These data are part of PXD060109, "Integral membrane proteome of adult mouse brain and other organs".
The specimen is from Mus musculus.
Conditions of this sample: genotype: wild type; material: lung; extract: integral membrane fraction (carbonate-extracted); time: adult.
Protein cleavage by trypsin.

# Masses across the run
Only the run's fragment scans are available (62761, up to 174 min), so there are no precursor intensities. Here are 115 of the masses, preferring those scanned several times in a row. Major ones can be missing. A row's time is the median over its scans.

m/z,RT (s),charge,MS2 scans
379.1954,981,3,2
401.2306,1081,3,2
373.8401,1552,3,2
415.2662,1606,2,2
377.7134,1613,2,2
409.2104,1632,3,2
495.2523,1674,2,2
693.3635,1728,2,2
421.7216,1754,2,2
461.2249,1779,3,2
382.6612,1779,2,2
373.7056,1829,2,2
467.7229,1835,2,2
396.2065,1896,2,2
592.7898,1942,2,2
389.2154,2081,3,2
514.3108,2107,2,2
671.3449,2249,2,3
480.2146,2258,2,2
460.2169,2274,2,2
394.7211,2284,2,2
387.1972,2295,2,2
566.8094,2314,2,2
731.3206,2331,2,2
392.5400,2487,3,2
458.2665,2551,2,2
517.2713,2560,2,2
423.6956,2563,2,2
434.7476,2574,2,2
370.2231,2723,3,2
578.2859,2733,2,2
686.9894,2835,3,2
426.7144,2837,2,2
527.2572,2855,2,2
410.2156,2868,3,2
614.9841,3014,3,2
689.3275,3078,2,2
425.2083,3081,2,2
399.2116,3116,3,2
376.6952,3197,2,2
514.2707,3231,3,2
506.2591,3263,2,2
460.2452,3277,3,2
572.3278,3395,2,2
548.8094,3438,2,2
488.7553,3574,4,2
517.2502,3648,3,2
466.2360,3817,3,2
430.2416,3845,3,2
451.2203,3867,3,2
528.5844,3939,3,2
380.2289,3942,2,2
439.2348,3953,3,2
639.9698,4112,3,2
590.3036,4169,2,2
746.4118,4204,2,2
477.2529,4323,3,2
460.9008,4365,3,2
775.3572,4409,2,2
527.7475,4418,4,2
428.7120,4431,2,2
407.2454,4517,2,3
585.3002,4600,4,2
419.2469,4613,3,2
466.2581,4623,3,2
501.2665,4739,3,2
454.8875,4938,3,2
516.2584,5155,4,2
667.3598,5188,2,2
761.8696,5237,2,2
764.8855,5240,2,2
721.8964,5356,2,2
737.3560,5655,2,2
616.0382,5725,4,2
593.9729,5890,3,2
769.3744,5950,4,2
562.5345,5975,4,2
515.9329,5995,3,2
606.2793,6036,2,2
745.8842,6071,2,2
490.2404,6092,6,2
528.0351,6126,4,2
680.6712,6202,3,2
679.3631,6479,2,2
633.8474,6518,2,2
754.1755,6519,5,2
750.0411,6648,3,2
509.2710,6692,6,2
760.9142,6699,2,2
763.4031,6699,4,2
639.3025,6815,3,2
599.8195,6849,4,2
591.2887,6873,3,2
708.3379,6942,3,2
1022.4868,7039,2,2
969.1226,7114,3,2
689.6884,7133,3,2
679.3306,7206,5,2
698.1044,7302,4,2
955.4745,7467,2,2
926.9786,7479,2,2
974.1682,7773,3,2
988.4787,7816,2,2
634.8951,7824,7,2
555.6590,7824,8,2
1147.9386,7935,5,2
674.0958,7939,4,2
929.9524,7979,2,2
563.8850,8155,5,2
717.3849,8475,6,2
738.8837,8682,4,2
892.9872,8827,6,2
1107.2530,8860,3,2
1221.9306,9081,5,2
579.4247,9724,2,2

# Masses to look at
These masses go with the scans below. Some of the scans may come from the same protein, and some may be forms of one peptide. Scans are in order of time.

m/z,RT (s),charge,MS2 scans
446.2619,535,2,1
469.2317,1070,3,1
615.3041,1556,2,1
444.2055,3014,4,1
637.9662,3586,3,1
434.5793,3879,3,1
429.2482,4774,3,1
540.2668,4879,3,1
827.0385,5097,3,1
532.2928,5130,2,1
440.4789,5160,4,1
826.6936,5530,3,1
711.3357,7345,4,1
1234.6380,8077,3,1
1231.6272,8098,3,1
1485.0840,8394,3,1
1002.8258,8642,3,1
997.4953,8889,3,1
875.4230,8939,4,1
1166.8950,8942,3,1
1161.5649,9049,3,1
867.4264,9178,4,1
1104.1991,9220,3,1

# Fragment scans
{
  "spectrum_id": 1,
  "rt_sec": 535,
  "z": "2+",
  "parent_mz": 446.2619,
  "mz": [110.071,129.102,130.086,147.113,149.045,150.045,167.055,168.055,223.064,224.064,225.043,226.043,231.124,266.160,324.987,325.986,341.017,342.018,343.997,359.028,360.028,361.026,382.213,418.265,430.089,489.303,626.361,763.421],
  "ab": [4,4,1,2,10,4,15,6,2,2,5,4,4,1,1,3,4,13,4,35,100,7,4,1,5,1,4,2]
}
Leading candidate: KHHAISAK
Confidence: good, 90%
From: Calnexin (Canx, P35564)
Interpreted peaks: 129.102 is y1-H2O, 110.071 is immonium H, 626.361 is y6, 382.213 is y7++, 763.421 is y7, 147.113 is y1, 489.303 is y5, 130.086 is y1-NH3, 418.265 is y4, 266.160 is b2

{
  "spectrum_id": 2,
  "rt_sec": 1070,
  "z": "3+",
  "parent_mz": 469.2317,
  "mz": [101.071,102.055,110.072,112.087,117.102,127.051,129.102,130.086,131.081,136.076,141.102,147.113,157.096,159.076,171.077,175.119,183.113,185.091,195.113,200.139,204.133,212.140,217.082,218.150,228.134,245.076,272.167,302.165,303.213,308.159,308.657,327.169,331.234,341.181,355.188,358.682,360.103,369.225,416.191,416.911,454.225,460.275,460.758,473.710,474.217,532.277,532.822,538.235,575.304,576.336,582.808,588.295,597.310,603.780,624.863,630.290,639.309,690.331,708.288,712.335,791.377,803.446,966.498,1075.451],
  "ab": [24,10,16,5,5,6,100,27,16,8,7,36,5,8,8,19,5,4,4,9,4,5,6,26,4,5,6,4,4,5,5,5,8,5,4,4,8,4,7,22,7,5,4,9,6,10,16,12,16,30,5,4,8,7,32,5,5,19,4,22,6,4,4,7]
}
Leading candidate: AKK[+57.0215]DDTDDEIAK
Confidence: tentative, 40%
Could also be: AKKDD[+57.0215]TDDEIAK - speculative, 15%; AKKD[+57.0215]DTDDEIAK - speculative, 15%
From: Calnexin (Canx, P35564), if the peptide is right
Interpreted peaks (top candidate): 129.102 is y1-H2O, 147.113 is y1, 130.086 is y1-NH3, 218.150 is y2, 690.331 is y6, 575.304 is y5, 538.235 is b9++, 102.055 is immonium E, 200.139 is b2, 473.710 is b8++, 331.234 is y3, 360.103 is internal-DDE, 416.191 is b7++, 603.780 is y10++, 1075.451 is b9, 791.377 is y7, 308.159 is b5++, 460.275 is y4, 183.113 is b2-NH3, 630.290 is b11++, 358.682 is b6++

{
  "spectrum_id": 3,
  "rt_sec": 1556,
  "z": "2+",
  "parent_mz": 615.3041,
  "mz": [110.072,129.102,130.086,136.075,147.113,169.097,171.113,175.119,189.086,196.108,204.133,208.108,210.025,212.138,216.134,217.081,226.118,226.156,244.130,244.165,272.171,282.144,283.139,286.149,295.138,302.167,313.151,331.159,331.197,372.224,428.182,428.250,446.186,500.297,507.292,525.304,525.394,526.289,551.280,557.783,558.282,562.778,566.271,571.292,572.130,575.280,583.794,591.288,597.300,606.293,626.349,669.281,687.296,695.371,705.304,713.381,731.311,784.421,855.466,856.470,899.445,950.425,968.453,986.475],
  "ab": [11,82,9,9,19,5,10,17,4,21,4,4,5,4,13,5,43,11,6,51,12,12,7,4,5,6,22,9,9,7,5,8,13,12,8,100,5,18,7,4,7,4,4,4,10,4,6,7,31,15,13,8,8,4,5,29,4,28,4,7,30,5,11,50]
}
Leading candidate: [+27.9949]-SKSDASTPPSPK
Confidence: good, 90%
From: Calnexin (Canx, P35564)
Interpreted peaks: 525.304 is y5, 129.102 is y1-H2O, 244.165 is y2, 986.475 is y10, 226.118 is b2-H2O, 899.445 is y9, 713.381 is y7, 784.421 is y8, 313.151 is b3-H2O, 147.113 is y1, 606.293 is prec-H2O++, 626.349 is y6, 446.186 is b4, 216.134 is a2, 282.144 is internal-PPS, 226.156 is y2-H2O, 331.159 is b3, 130.086 is y1-NH3, 331.197 is y3, 687.296 is b7-H2O, 428.250 is y4, 507.292 is y5-H2O, 244.130 is b2, 705.304 is b7, 695.371 is y7-H2O, 189.086 is internal-ST

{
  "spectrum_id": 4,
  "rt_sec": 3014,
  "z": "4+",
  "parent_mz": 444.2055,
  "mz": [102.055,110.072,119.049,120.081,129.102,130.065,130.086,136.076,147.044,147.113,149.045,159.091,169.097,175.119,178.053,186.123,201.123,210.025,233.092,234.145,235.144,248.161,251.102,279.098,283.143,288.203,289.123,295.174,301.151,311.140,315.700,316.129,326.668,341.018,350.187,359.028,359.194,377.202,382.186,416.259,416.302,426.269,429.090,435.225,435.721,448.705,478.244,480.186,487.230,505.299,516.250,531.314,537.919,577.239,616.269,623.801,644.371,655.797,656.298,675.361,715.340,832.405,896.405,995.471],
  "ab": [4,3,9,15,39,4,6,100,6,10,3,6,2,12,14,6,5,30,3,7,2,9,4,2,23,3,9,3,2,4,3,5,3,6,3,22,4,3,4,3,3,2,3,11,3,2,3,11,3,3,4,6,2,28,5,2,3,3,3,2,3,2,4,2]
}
Leading candidate: YDGKWEVDEM[+15.9949]KETK
Confidence: firm, 99%
From: Calnexin (Canx, P35564)
Interpreted peaks: 136.076 is immonium Y, 129.102 is y1-H2O, 147.113 is y1, 248.161 is y2, 159.091 is immonium W, 130.086 is y1-NH3, 382.186 is y6-H2O++, 251.102 is a2, 359.194 is y3-H2O, 102.055 is immonium E, 896.405 is y7, 656.298 is y10++ isotope, 505.299 is y4, 377.202 is y3, 655.797 is y10++, 487.230 is internal-DGKW, 326.668 is y5++, 832.405 is y7-CH4SO, 623.801 is y10-CH4SO++, 301.151 is internal-DGK, 995.471 is y8, 279.098 is b2, 448.705 is y7++

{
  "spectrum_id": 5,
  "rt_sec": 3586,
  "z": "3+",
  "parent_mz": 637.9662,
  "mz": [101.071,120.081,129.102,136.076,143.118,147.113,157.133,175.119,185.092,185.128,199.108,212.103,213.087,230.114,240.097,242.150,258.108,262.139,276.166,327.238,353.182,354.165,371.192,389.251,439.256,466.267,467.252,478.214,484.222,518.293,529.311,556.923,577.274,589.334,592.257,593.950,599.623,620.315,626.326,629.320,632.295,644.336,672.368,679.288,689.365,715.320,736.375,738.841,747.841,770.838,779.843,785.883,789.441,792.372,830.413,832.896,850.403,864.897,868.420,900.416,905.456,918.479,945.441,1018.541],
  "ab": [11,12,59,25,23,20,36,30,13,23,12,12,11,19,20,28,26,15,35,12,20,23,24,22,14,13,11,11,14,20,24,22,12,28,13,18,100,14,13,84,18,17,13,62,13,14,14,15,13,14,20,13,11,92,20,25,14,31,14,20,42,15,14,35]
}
Leading candidate: DPEDRKPEDWDERPK
Confidence: good, 90%
From: Calnexin (Canx, P35564)
Interpreted peaks: 599.623 is y14+++, 129.102 is y1-H2O, 529.311 is y4, 147.113 is y1, 830.413 is y6, 632.295 is prec-NH3+++, 644.336 is y5, 484.222 is b8++, 945.441 is y7, 850.403 is y13++, 785.883 is y12++, 185.092 is a2, 626.326 is y5-H2O, 213.087 is b2

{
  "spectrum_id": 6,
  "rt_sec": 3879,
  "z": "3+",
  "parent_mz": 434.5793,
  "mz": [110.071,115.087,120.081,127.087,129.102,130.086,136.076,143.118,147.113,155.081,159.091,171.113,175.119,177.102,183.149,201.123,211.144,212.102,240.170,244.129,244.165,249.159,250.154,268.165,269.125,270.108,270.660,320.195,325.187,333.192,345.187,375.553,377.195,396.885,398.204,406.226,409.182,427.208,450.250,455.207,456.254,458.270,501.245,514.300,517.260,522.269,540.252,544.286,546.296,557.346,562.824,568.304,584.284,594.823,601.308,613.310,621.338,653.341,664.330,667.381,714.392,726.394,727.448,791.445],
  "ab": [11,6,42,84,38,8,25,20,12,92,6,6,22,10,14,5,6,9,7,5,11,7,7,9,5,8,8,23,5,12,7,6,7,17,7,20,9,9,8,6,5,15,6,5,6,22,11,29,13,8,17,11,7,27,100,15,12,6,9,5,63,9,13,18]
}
Leading candidate: LPGDKGLVLM[+15.9949]SR
Confidence: firm, 99%
From: Calnexin (Canx, P35564)
Interpreted peaks: 594.823 is y11++, 522.269 is y4, 175.119 is y1, 791.445 is y7, 562.824 is y11-CH4SO++, 396.885 is y11+++, 458.270 is y4-CH4SO, 183.149 is a2, 727.448 is y7-CH4SO, 546.296 is y10++, 621.338 is y5, 568.304 is b6, 409.182 is y3, 268.165 is b3, 240.170 is a3, 250.154 is b3-H2O, 345.187 is y3-CH4SO, 211.144 is b2, 514.300 is y10-CH4SO++
Likely co-fragmented peptide: GPLGPNWK (2+), giving 147.113 is y1, 155.081 is b2, 325.187 is b4, 333.192 is y2, 544.286 is y4, 601.308 is y5, 714.392 is y6

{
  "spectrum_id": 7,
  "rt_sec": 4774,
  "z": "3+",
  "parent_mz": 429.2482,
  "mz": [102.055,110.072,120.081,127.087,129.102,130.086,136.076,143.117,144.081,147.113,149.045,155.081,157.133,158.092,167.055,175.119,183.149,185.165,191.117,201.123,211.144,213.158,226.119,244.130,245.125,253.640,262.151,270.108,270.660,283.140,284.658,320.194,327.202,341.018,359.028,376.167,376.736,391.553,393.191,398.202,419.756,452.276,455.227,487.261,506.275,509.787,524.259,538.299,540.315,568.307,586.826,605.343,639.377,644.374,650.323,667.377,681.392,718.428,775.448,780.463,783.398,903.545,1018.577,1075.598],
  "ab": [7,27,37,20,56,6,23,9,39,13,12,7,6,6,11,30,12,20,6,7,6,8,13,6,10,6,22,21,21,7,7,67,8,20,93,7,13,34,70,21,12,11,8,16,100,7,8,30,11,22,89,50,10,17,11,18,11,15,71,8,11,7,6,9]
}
Compared with scan 6, this peptide measures about 15.99 Da lighter. Recurring here: scan 6's b2, b6 and y1. Shifted by that mass, divided by the ion's charge: scan 6's y3 to 393.191, y4 to 506.275, y5 to 605.343, y7 to 775.448, y10++ to 538.299.
Leading candidate: LPGDKGLVLMSR
Confidence: firm, 99%
From: Calnexin (Canx, P35564)
Interpreted peaks: 506.275 is y4, 586.826 is y11++, 775.448 is y7, 393.191 is y3, 605.343 is y5, 391.553 is y11+++, 175.119 is y1, 538.299 is y10++, 568.307 is b6, 262.151 is y2, 398.202 is internal-PGDK, 270.108 is internal-PGD, 185.165 is internal-LV-CO, 127.087 is internal-PG-CO, 718.428 is y6, 183.149 is a2, 452.276 is y8++, 681.392 is b7, 540.315 is a6, 245.125 is y2-NH3, 1075.598 is y10, 455.227 is internal-PGDKG, 213.158 is internal-LV, 780.463 is b8, 903.545 is y8, 284.658 is b6++, 376.167 is y3-NH3, 155.081 is internal-PG, 509.787 is y9++, 211.144 is b2, 253.640 is y4++, 1018.577 is y9, 244.130 is internal-DK, 158.092 is y1-NH3

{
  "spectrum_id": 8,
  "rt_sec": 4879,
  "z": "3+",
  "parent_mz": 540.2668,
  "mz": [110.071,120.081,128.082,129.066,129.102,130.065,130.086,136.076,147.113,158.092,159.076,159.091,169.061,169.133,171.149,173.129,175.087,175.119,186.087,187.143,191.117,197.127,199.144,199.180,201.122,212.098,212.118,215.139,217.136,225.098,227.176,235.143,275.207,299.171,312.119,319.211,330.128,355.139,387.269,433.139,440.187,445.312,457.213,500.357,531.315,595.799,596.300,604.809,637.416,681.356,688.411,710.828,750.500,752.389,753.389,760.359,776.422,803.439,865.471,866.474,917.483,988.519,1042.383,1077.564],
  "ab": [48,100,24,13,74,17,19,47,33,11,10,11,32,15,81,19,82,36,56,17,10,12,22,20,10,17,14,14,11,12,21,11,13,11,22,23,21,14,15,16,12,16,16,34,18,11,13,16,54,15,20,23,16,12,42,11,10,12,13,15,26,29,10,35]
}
Leading candidate: VVDDW[+15.9949]ANDGWGLKK
Confidence: good, 90%
From: Calnexin (Canx, P35564)
Interpreted peaks: 171.149 is a2, 129.102 is y1-H2O, 147.113 is y1, 988.519 is y9, 917.483 is y8, 710.828 is y12++, 199.144 is b2, 330.128 is internal-VDD, 688.411 is y6, 130.086 is y1-NH3, 445.312 is y4, 596.300 is y10++ isotope, 275.207 is y2, 803.439 is y7, 595.799 is y10++, 159.091 is immonium W, 760.359 is y13++

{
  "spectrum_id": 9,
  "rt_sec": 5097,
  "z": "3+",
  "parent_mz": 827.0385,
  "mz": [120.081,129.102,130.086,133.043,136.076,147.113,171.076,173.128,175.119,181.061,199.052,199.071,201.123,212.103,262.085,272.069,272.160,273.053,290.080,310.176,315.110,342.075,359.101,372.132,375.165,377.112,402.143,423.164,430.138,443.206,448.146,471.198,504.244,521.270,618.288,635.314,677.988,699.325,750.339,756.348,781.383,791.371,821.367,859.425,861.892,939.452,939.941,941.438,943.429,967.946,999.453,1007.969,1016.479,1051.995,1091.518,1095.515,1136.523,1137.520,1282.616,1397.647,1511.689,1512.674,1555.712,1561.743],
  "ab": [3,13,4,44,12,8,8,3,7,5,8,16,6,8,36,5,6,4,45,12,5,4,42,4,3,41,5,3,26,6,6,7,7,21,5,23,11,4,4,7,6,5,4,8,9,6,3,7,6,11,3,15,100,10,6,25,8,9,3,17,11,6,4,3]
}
Leading candidate: C[+57.0215]ESAPGC[+57.0215]GVWQRPMIDNPNYK
Confidence: firm, 99%
From: Calnexin (Canx, P35564)
Interpreted peaks: 1016.479 is y17++, 290.080 is b2, 133.043 is a1, 359.101 is b3-H2O, 377.112 is b3, 262.085 is a2, 430.138 is b4-H2O, 1095.515 is y19++, 635.314 is y5, 521.270 is y4, 1007.969 is y17-NH3++, 129.102 is y1-H2O, 310.176 is y2, 136.076 is immonium Y, 967.946 is y16++, 1051.995 is y18++, 147.113 is y1, 212.103 is internal-NP, 859.425 is y14++, 504.244 is y4-NH3, 471.198 is internal-PGC[+57.0215]GV, 1091.518 is y9, 781.383 is y12++, 448.146 is b4, 939.452 is y15++, 315.110 is internal-PGC[+57.0215], 272.069 is b2-H2O, 618.288 is y5-NH3, 750.339 is y6, 372.132 is internal-PGC[+57.0215]G, 130.086 is y1-NH3, 821.367 is prec-NH3+++, 375.165 is internal-PNY, 1561.743 is y12

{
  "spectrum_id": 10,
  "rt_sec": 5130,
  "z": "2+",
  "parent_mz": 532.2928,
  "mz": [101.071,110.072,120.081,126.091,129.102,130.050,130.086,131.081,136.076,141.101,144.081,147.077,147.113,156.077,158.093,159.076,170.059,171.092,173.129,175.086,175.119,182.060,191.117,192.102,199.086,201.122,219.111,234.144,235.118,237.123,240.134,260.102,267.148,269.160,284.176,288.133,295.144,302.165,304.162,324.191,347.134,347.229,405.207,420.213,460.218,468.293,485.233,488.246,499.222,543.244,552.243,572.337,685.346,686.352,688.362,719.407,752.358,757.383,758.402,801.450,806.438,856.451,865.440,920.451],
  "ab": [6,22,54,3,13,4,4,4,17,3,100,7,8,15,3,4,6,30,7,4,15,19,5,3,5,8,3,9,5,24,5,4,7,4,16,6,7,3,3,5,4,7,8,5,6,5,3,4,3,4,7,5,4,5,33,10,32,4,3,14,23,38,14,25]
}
Leading candidate: GSLSGW[+15.9949]ILSK
Confidence: tentative, 40%
From: Calnexin (Canx, P35564), if the peptide is right
Interpreted peaks: 806.438 is y7, 129.102 is y1-H2O, 719.407 is y6, 234.144 is y2, 147.113 is y1, 347.229 is y3, 240.134 is b3-H2O, 130.086 is y1-NH3

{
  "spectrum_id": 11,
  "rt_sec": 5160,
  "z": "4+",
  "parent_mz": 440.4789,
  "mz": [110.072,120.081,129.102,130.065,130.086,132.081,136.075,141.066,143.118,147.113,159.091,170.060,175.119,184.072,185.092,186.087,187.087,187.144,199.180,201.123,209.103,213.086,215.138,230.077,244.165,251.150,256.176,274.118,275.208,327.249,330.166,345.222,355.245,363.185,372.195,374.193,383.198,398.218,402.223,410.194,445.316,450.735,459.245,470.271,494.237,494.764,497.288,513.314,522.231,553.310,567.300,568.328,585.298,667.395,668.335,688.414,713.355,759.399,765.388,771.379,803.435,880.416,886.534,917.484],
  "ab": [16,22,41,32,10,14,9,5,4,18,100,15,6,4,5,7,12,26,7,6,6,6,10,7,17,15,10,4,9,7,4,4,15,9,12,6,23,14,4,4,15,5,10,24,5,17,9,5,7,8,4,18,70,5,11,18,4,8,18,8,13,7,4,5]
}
Against scan 8, this peptide measures about 140.11 Da heavier. The peaks in common include scan 8's y1, y2, y4, y6, y7 and y8.
Leading candidate: RVVDDWANDGWGLKK
Confidence: firm, 99%
From: Calnexin (Canx, P35564)
Interpreted peaks: 159.091 is immonium W, 585.298 is b5, 129.102 is y1-H2O, 470.271 is b4, 120.081 is b2-NH3++, 688.414 is y6, 147.113 is y1, 494.764 is y9++, 445.316 is y4, 355.245 is b3, 803.435 is y7, 256.176 is b2, 130.086 is y1-NH3, 459.245 is y8++, 275.208 is y2, 771.379 is b6, 186.087 is internal-AN, 327.249 is a3, 230.077 is internal-ND, 917.484 is y8, 450.735 is y8-NH3++, 402.223 is y7++

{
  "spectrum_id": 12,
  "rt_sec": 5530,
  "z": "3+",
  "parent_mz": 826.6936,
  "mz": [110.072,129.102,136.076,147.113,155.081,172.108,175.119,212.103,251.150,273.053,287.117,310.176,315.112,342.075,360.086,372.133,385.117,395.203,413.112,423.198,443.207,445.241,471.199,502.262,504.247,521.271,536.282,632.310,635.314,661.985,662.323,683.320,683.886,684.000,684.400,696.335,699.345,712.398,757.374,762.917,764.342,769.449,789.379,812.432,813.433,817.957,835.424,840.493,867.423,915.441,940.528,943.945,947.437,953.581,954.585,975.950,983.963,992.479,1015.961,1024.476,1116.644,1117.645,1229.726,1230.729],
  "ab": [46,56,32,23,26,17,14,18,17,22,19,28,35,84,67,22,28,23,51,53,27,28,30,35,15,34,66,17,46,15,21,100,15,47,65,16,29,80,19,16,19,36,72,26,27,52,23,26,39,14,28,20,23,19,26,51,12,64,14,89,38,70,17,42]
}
Compared with scan 9, this peptide measures about 1.03 Da lighter. Recurring here: that scan's y1, y2, y4 and y5.
Leading candidate: C[+39.9949]ESAPGC[+57.0215]GVWQRPM[+15.9949]IDNPNYK
Confidence: tentative, 60%
Could also be: C[+39.9949]ESAPGC[+57.0215]GVWQRP[+15.9949]MIDNPNYK - speculative, 10%
From: Calnexin (Canx, P35564), if the peptide is right
Interpreted peaks (top candidate): 1024.476 is y17++, 342.075 is b3-H2O, 789.379 is y12++, 360.086 is b3, 992.479 is y17-CH4SO++, 129.102 is y1-H2O, 975.950 is y16++, 413.112 is b4-H2O, 635.314 is y5, 867.423 is y14++, 315.112 is internal-PGC[+57.0215], 521.271 is y4, 136.076 is immonium Y, 471.199 is internal-PGC[+57.0215]GV, 310.176 is y2, 147.113 is y1, 947.437 is y15++, 835.424 is y14-CH4SO++, 273.053 is b2, 372.133 is internal-PGC[+57.0215]G, 943.945 is y16-CH4SO++, 632.310 is y10++, 696.335 is y11++, 504.247 is y4-NH3, 915.441 is y15-CH4SO++, 1015.961 is y17-NH3++

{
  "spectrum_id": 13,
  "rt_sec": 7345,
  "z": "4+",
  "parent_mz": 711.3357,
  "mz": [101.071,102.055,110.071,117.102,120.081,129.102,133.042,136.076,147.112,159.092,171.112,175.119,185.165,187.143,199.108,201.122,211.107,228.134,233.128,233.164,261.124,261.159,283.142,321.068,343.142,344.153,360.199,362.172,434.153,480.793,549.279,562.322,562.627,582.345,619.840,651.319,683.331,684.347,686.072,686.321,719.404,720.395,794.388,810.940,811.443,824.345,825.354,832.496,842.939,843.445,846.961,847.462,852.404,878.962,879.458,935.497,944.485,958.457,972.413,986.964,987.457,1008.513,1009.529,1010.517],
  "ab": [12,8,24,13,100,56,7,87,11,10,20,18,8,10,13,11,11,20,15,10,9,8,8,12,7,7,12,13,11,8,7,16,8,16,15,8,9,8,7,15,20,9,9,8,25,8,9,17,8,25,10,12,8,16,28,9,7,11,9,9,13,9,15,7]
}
Leading candidate: TPYTIM[+15.9949]FGPDKC[+47.9847]GEDYKLHFIFR
Confidence: good, 85%
From: Calnexin (Canx, P35564)
Interpreted peaks: 120.081 is immonium F, 136.076 is immonium Y, 110.071 is immonium H, 719.404 is y5, 171.112 is a2, 175.119 is y1, 832.496 is y6, 562.322 is y8++, 582.345 is y4, 233.128 is internal-PY-CO, 619.840 is y9++, 686.321 is y22++++ isotope, 362.172 is b3, 199.108 is b2, 987.457 is y16++ isotope, 360.199 is y5++, 958.457 is y15++, 233.164 is internal-FI-CO, 986.964 is y16++, 261.124 is internal-PY, 102.055 is immonium E, 684.347 is y10++, 852.404 is y13++, 261.159 is internal-FI, 480.793 is y7++, 686.072 is y22++++

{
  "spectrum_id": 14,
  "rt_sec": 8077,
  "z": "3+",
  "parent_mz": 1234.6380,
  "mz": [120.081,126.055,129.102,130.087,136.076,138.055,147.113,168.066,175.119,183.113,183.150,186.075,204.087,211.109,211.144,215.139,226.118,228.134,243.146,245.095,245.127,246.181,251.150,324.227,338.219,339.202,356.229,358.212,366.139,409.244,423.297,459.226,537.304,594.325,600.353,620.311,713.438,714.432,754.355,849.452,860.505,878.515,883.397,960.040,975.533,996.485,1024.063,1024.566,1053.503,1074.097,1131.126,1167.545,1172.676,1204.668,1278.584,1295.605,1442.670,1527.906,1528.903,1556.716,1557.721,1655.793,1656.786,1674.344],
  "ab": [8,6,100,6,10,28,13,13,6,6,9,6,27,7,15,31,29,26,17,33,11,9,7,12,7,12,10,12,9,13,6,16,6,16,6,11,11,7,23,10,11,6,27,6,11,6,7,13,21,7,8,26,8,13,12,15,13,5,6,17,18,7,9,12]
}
Leading candidate: LNKPFLFDTKPLIVQYEVNFQNGIEC[+57.0215]GGAYVK
Confidence: firm, 99%
From: Calnexin (Canx, P35564)
Interpreted peaks: 129.102 is y1-H2O, 883.397 is y8, 228.134 is b2, 1167.545 is y11, 754.355 is y7, 1053.503 is y10, 1557.721 is y14 isotope, 1556.716 is y14, 243.146 is internal-NK, 594.325 is y6, 1295.605 is y12, 211.144 is internal-PL, 1204.668 is b10, 1442.670 is y13, 409.244 is y3, 1024.566 is b17++ isotope, 147.113 is y1, 339.202 is b3-NH3, 1278.584 is y12-NH3, 358.212 is internal-PFL, 324.227 is internal-PLI, 860.505 is b7, 713.438 is b6, 245.127 is internal-PF, 975.533 is b8, 620.311 is internal-PFLFD, 356.229 is b3, 136.076 is immonium Y, 246.181 is y2, 183.150 is internal-PL-CO, 1656.786 is y15 isotope, 120.081 is immonium F, 1024.063 is b17++, 338.219 is b3-H2O, 1655.793 is y15, 211.109 is b2-NH3, 537.304 is y5, 130.087 is y1-NH3, 423.297 is internal-PLIV, 996.485 is y9, 1528.903 is b13 isotope, 600.353 is b5, 1527.906 is b13

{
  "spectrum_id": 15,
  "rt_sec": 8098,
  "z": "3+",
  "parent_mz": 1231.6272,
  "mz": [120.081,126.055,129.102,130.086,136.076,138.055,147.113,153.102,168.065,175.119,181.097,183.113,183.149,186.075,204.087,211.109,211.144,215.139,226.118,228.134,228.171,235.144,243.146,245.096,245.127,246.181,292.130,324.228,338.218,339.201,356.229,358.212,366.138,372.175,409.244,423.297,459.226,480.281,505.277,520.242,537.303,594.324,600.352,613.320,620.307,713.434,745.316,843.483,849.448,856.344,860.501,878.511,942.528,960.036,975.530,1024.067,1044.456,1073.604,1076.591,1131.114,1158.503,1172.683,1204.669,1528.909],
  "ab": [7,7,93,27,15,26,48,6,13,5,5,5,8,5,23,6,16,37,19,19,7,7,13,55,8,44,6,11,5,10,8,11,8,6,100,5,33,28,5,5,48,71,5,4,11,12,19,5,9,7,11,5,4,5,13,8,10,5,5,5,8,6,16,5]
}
Relative to scan 14, the neutral mass is about 9.03 Da lighter. Shared peaks include that scan's b8, b10, b17++, y1, y2, y3, y5 and y6. Moved by the same mass: that scan's y7 to 745.316, y10 to 1044.456, y11 to 1158.503.
Leading candidate: LNKPFLFDTKPLIVQYEVNFQNGIEC[+47.9847]GGAYVK
Confidence: good, 90%
From: Calnexin (Canx, P35564)
Interpreted peaks: 409.244 is y3, 129.102 is y1-H2O, 594.324 is y6, 537.303 is y5, 147.113 is y1, 246.181 is y2, 480.281 is y4, 130.086 is y1-NH3, 228.134 is b2, 745.316 is y7, 211.144 is internal-PL, 1204.669 is b10, 136.076 is immonium Y, 243.146 is internal-NK, 975.530 is b8, 713.434 is b6, 860.501 is b7, 358.212 is internal-PFL, 324.228 is internal-PLI, 620.307 is internal-PFLFD, 339.201 is b3-NH3, 1044.456 is y10, 245.127 is internal-PF, 183.149 is internal-PL-CO, 356.229 is b3, 1158.503 is y11, 1024.067 is b17++, 120.081 is immonium F, 856.344 is y8-H2O, 228.171 is y2-H2O, 292.130 is internal-QY, 211.109 is b2-NH3, 338.218 is b3-H2O, 423.297 is internal-PLIV, 600.352 is b5, 843.483 is b7-NH3, 1073.604 is b18++, 520.242 is internal-VQYE, 505.277 is internal-PFLF

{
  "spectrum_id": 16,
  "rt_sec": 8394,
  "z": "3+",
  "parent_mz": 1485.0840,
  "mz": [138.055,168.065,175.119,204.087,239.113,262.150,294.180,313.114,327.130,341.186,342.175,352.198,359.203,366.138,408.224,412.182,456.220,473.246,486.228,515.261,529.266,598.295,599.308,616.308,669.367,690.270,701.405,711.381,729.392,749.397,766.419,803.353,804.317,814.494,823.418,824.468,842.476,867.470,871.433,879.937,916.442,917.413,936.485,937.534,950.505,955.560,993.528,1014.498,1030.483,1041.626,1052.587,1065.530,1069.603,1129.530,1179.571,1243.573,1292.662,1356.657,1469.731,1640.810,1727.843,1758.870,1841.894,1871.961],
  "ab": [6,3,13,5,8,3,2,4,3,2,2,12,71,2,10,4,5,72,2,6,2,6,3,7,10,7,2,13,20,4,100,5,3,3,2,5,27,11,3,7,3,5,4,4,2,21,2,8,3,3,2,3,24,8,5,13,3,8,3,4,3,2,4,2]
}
Leading candidate: THLYTLILNPDNSFEILVDQSVVNSGNLLNDM[+15.9949]TPPVNPSR
Confidence: firm, 99%
From: Calnexin (Canx, P35564)
Interpreted peaks: 766.419 is y7, 473.246 is y4, 359.203 is y3, 842.476 is b7, 1069.603 is b9, 955.560 is b8, 729.392 is b6, 711.381 is b6-H2O, 175.119 is y1, 1243.573 is y11, 352.198 is b3, 867.470 is y8, 669.367 is y6, 408.224 is internal-PPVN, 1129.530 is y10, 1356.657 is y12, 239.113 is b2, 1014.498 is y9, 616.308 is b5, 879.937 is b15++, 690.270 is internal-PDNSFE, 598.295 is b5-H2O, 515.261 is b4, 456.220 is y4-NH3, 824.468 is b7-H2O, 1179.571 is y11-CH4SO, 749.397 is y7-NH3, 1640.810 is y15, 936.485 is b16++, 1841.894 is y17, 1292.662 is y12-CH4SO, 262.150 is y2, 1469.731 is y13, 327.130 is internal-NPD, 1727.843 is y16, 1065.530 is y10-CH4SO, 950.505 is y9-CH4SO, 294.180 is internal-PPV, 1871.961 is b16, 1758.870 is b15, 342.175 is y3-NH3

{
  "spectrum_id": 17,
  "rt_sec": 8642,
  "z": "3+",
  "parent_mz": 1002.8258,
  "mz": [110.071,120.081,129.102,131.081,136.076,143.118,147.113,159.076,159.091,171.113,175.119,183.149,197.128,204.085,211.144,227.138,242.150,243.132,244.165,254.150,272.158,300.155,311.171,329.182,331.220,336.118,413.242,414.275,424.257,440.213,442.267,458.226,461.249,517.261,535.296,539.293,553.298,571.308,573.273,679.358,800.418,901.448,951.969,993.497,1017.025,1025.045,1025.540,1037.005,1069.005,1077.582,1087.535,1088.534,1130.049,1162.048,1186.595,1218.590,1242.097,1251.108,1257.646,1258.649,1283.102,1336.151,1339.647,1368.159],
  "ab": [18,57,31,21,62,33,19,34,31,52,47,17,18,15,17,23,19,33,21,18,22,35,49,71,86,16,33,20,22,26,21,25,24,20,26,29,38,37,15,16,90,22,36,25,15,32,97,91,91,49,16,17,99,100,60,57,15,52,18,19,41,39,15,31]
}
Leading candidate: SAIGLELWSM[+15.9949]TSDIFFDNFIISGDRR
Confidence: firm, 98%
From: Calnexin (Canx, P35564)
Interpreted peaks: 1162.048 is y19++, 1130.049 is y19-CH4SO++, 1069.005 is y18++, 1037.005 is y18-CH4SO++, 800.418 is y13++, 331.220 is y2, 329.182 is b4, 1218.590 is y20++, 120.081 is immonium F, 171.113 is internal-IG, 1251.108 is y21-CH4SO++, 311.171 is b4-H2O, 1077.582 is y9, 175.119 is y1, 1283.102 is y21++, 553.298 is b6-H2O, 571.308 is b6, 951.969 is y16++, 300.155 is internal-GLE, 159.076 is b2, 143.118 is internal-IG-CO, 243.132 is y4-H2O++, 413.242 is internal-IGLE, 1368.159 is y23++, 159.091 is immonium W, 539.293 is y9++, 424.257 is b5-H2O, 272.158 is b3, 901.448 is y15++, 131.081 is a2, 244.165 is a3, 442.267 is b5, 242.150 is internal-AIG, 254.150 is b3-H2O, 1339.647 is y22++, 573.273 is y5-NH3

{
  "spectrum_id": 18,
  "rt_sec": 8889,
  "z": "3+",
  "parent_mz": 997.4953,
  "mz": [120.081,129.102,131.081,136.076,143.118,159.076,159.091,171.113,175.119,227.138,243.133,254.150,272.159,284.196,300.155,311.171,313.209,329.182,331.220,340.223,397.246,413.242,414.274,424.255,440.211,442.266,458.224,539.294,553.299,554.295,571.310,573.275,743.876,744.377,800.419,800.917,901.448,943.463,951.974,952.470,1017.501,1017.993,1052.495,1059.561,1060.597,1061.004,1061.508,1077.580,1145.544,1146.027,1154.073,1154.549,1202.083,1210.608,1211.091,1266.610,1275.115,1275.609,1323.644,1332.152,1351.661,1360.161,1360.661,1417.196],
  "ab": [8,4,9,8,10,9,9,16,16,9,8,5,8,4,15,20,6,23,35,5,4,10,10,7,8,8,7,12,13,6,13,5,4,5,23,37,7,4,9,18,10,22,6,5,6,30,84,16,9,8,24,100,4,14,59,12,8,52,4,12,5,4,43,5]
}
Relative to scan 17, the neutral mass is about 15.99 Da lighter. The peaks in common include scan 17's b6, y1, y2, y9, y9++, y13++, y15++ and y16++. Moved by the same mass, divided by the ion's charge: scan 17's y18++ to 1061.004, y21++ to 1275.115, y23++ to 1360.161.
Leading candidate: SAIGLELWSMTSDIFFDNFIISGDRR
Confidence: firm, 99%
From: Calnexin (Canx, P35564)
Interpreted peaks: 800.917 is y13++ isotope, 331.220 is y2, 1061.004 is y18++, 800.419 is y13++, 329.182 is b4, 311.171 is b4-H2O, 952.470 is y16++ isotope, 1077.580 is y9, 175.119 is y1, 300.155 is internal-GLE, 553.299 is b6-H2O, 571.310 is b6, 1266.610 is y21-NH3++, 539.294 is y9++, 413.242 is internal-IGLE, 1017.501 is y17++, 414.274 is a5, 159.091 is immonium W, 1145.544 is y19-NH3++, 131.081 is a2, 159.076 is b2, 951.974 is y16++, 272.159 is b3, 243.133 is y4-H2O++, 120.081 is immonium F, 1275.115 is y21++, 442.266 is b5, 901.448 is y15++, 424.255 is b5-H2O, 1052.495 is y18-NH3++, 313.209 is y2-H2O, 744.377 is y12++ isotope, 1059.561 is y9-H2O, 1351.661 is y23-NH3++, 573.275 is y5-NH3, 254.150 is b3-H2O, 743.876 is y12++, 1202.083 is y20-NH3++, 943.463 is y16-NH3++, 284.196 is internal-IGL, 1360.161 is y23++

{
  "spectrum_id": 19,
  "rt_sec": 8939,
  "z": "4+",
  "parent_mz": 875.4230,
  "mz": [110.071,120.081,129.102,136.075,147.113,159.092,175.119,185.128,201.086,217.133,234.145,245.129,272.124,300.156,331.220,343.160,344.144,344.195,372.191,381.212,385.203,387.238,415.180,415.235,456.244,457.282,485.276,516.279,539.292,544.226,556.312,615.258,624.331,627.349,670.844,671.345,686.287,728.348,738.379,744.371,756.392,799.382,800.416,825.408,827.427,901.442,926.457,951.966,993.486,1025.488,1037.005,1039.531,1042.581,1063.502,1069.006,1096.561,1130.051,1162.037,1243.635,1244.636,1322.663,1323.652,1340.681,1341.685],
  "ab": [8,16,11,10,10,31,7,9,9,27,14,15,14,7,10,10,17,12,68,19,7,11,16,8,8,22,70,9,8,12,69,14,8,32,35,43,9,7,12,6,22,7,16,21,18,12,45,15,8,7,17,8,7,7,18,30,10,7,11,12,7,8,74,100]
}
Relative to scan 17, this peptide measures about 492.21 Da heavier. Shared peaks include scan 17's y1, y2, y9++, y13++, y15++, y16++, y18++ and y19++. Moved by the same mass: that scan's b6 to 1063.502 (b10 here).
Leading candidate: M[+15.9949]TPFSAIGLELWSM[+15.9949]TSDIFFDNFIISGDRR
Confidence: good, 90%
From: Calnexin (Canx, P35564)
Interpreted peaks: 159.092 is immonium W, 1069.006 is y18++, 1037.005 is y18-CH4SO++, 800.416 is y13++, 120.081 is immonium F, 951.966 is y16++, 901.442 is y15++, 331.220 is y2, 993.486 is y17-CH4SO++, 539.292 is y9++, 1063.502 is b10, 1025.488 is y17++, 1162.037 is y19++, 175.119 is y1, 1322.663 is y11-NH3

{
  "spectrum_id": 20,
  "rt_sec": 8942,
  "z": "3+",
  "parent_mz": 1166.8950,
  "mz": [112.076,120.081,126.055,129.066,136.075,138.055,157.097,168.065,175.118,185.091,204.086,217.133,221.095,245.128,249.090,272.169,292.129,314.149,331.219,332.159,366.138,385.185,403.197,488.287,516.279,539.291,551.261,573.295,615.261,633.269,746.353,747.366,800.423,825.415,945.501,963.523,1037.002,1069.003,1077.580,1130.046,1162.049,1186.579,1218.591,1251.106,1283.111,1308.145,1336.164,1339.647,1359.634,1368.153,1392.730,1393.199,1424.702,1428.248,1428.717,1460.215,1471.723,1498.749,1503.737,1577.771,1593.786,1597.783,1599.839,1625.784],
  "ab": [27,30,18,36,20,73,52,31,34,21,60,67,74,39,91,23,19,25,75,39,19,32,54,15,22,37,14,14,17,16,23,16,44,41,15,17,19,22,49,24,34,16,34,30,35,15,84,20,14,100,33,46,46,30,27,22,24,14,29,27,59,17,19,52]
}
Same neutral mass as scan 19, at another charge and at about the same time. The peaks in common include scan 19's y1, y2, y9++, y13++, y18++ and y19++.
Leading candidate: M[+15.9949]TPFSAIGLELWSM[+15.9949]TSDIFFDNFIISGDRR
Confidence: firm, 99%
From: Calnexin (Canx, P35564)
Interpreted peaks: 1368.153 is y23++, 249.090 is b2, 1336.164 is y23-CH4SO++, 331.219 is y2, 221.095 is a2, 217.133 is internal-PF-CO, 1593.786 is y28-CH4SO++, 403.197 is internal-PFSA, 1625.784 is y28++, 1077.580 is y9, 1424.702 is y24++, 800.423 is y13++, 332.159 is internal-PFS, 245.128 is internal-PF, 539.291 is y9++, 1283.111 is y21++, 1218.591 is y20++, 1162.049 is y19++, 175.118 is y1, 120.081 is immonium F, 1251.106 is y21-CH4SO++, 1503.737 is y26++, 314.149 is internal-PFS-H2O, 1130.046 is y19-CH4SO++, 746.353 is b7-H2O, 1069.003 is y18++, 516.279 is internal-PFSAI, 1460.215 is y25++, 185.091 is b2-CH4SO, 1339.647 is y22++, 1599.839 is y13, 1037.002 is y18-CH4SO++, 963.523 is y8, 633.269 is b6-H2O, 1186.579 is y20-CH4SO++, 488.287 is internal-NFII, 1359.634 is y23-NH3++

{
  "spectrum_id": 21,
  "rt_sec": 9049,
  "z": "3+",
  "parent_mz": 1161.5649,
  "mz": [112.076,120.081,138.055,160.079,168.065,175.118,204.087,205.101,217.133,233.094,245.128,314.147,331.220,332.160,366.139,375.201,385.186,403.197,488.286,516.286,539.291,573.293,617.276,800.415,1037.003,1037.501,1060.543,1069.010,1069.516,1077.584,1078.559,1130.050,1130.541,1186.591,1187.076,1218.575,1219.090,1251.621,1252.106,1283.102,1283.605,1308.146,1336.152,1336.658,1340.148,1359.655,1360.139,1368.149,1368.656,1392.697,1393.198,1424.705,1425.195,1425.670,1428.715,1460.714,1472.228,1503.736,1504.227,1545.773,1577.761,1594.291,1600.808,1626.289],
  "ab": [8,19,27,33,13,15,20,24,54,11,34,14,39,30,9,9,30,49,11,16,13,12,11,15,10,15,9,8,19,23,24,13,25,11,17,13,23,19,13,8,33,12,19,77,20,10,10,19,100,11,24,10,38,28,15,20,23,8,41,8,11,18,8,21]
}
Relative to scan 19, this peptide measures about 15.99 Da lighter. Shared peaks include scan 19's y1, y2, y9++, y13++ and y18++.
Leading candidate: MTPFSAIGLELWSM[+15.9949]TSDIFFDNFIISGDRR
Confidence: good, 90%
From: Calnexin (Canx, P35564)
Interpreted peaks: 331.220 is y2, 1393.198 is y24-CH4SO++ isotope, 205.101 is a2, 1077.584 is y9, 1069.516 is y18++ isotope, 120.081 is immonium F, 1336.152 is y23-CH4SO++, 1368.149 is y23++, 175.118 is y1, 800.415 is y13++, 1037.501 is y18-CH4SO++ isotope, 539.291 is y9++, 1218.575 is y20++, 617.276 is b6-H2O, 233.094 is b2, 1186.591 is y20-CH4SO++, 1392.697 is y24-CH4SO++, 1359.655 is y23-NH3++, 1037.003 is y18-CH4SO++, 1424.705 is y24++, 1060.543 is y9-NH3, 1503.736 is y26++, 1283.102 is y21++, 1069.010 is y18++

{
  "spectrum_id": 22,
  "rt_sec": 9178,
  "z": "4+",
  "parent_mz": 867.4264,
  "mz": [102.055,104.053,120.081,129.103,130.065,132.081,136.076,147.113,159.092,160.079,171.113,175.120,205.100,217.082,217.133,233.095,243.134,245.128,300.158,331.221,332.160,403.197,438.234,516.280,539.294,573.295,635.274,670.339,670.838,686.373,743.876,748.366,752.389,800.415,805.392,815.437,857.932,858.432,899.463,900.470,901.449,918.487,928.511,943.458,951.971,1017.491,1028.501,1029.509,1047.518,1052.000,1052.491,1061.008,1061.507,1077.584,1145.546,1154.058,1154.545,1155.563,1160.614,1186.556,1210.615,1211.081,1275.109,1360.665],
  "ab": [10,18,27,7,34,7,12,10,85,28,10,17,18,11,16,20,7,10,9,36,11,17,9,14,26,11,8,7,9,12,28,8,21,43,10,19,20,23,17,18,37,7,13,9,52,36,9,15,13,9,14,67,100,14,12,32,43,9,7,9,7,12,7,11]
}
Relative to scan 21, this peptide measures about 16.00 Da lighter. Recurring here: scan 21's b2, y1, y2, y9, y9++ and y13++. Shifted by that mass, divided by the ion's charge: scan 21's y18++ to 1061.008, y21++ to 1275.109.
Leading candidate: MTPFSAIGLELWSMTSDIFFDNFIISGDRR
Confidence: firm, 99%
From: Calnexin (Canx, P35564)
Interpreted peaks: 1061.507 is y18++ isotope, 159.092 is immonium W, 1061.008 is y18++, 951.971 is y16++, 800.415 is y13++, 901.449 is y15++, 331.221 is y2, 1017.491 is y17++, 1154.058 is y19++, 743.876 is y12++, 120.081 is immonium F, 539.294 is y9++, 858.432 is y14++ isotope, 857.932 is y14++, 233.095 is b2, 205.100 is a2, 104.053 is immonium M, 900.470 is b9-H2O, 403.197 is internal-PFSA, 175.120 is y1, 217.133 is internal-PF-CO, 1029.509 is b10-H2O, 1077.584 is y9, 1052.491 is y18-NH3++, 516.280 is internal-PFSAI, 1047.518 is b10, 1145.546 is y19-NH3++, 332.160 is internal-PFS, 245.128 is internal-PF, 102.055 is immonium E, 171.113 is internal-IG, 805.392 is b8, 1052.000 is y18-H2O++, 300.158 is internal-GLE, 943.458 is y16-NH3++, 670.838 is y11++ isotope, 748.366 is b7, 670.339 is y11++, 1160.614 is b11, 1275.109 is y21++, 243.134 is y4-H2O++

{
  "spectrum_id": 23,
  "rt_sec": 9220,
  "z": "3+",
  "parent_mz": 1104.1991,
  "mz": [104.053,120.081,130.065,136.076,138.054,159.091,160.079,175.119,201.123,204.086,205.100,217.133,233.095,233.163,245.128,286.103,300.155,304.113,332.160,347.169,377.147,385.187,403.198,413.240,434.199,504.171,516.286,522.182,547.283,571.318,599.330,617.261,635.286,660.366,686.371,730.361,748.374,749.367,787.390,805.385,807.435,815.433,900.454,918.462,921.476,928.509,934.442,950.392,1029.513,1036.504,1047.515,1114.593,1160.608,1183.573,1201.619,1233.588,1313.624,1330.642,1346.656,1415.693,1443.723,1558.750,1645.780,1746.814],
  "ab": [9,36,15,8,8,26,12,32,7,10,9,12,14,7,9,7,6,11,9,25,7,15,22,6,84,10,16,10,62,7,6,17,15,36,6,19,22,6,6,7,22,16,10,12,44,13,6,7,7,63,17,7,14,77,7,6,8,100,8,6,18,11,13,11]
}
Against scan 22, this peptide measures about 156.10 Da lighter. Shared peaks include that scan's b2, b7, b8, b10, b11 and y1. Shifted by that mass: scan 22's y9 to 921.476 (y8 here).
Leading candidate: MTPFSAIGLELWSMTSDIFFDNFIISGDR
Confidence: firm, 99%
From: Calnexin (Canx, P35564)
Interpreted peaks: 1330.642 is y11, 434.199 is y4, 1183.573 is y10, 1036.504 is y9, 547.283 is y5, 921.476 is y8, 660.366 is y6, 120.081 is immonium F, 175.119 is y1, 159.091 is immonium W, 347.169 is y3, 403.198 is internal-PFSA, 807.435 is y7, 748.374 is b7, 730.361 is b7-H2O, 1443.723 is y12, 1047.515 is b10, 635.286 is b6, 1160.608 is b11, 233.095 is b2, 1645.780 is y14, 217.133 is internal-PF-CO, 1558.750 is y13, 1746.814 is y15, 304.113 is internal-TSD, 900.454 is b9-H2O, 332.160 is internal-PFS, 205.100 is a2, 245.128 is internal-PF, 104.053 is immonium M, 1313.624 is y11-NH3, 377.147 is internal-FDN, 201.123 is internal-IS, 1029.513 is b10-H2O, 286.103 is internal-TSD-H2O, 805.385 is b8, 413.240 is internal-IGLE, 300.155 is internal-GLE, 1415.693 is b13-H2O

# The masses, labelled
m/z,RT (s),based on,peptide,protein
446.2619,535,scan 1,KHHAISAK,Canx
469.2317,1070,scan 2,AKK[+57.0215]DDTDDEIAK (only a guess),"Canx, if the peptide is right"
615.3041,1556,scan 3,[+27.9949]-SKSDASTPPSPK,Canx
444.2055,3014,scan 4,YDGKWEVDEM[+15.9949]KETK,Canx
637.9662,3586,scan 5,DPEDRKPEDWDERPK,Canx
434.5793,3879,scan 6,LPGDKGLVLM[+15.9949]SR,Canx
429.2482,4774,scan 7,LPGDKGLVLMSR,Canx
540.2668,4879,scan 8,VVDDW[+15.9949]ANDGWGLKK,Canx
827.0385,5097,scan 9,C[+57.0215]ESAPGC[+57.0215]GVWQRPMIDNPNYK,Canx
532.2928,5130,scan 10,GSLSGW[+15.9949]ILSK (only a guess),"Canx, if the peptide is right"
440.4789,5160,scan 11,RVVDDWANDGWGLKK,Canx
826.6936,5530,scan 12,C[+39.9949]ESAPGC[+57.0215]GVWQRPM[+15.9949]IDNPNYK (uncertain),"Canx, if the peptide is right"
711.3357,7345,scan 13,TPYTIM[+15.9949]FGPDKC[+47.9847]GEDYKLHFIFR,Canx
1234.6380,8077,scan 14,LNKPFLFDTKPLIVQYEVNFQNGIEC[+57.0215]GGAYVK,Canx
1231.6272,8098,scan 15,LNKPFLFDTKPLIVQYEVNFQNGIEC[+47.9847]GGAYVK,Canx
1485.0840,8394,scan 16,THLYTLILNPDNSFEILVDQSVVNSGNLLNDM[+15.9949]TPPVNPSR,Canx
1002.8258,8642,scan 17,SAIGLELWSM[+15.9949]TSDIFFDNFIISGDRR,Canx
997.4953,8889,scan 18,SAIGLELWSMTSDIFFDNFIISGDRR,Canx
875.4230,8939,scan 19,M[+15.9949]TPFSAIGLELWSM[+15.9949]TSDIFFDNFIISGDRR,Canx
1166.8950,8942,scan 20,M[+15.9949]TPFSAIGLELWSM[+15.9949]TSDIFFDNFIISGDRR,Canx
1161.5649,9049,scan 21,MTPFSAIGLELWSM[+15.9949]TSDIFFDNFIISGDRR,Canx
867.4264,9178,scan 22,MTPFSAIGLELWSMTSDIFFDNFIISGDRR,Canx
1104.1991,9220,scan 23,MTPFSAIGLELWSMTSDIFFDNFIISGDR,Canx

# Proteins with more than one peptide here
- Scans 1, 3, 4, 5, 6, 7, 8, 9, 11, 13, 14, 15, 16, 17, 18, 19, 20, 21, 22 and 23: 14 peptides of Calnexin (Canx, P35564). These scans cover residues 47-58, 101-126, 128-167, 184-206, 236-275, 279-293, 361-381 and 417-460 of its 591 residues. Scans 2, 10 and 12 may belong here too.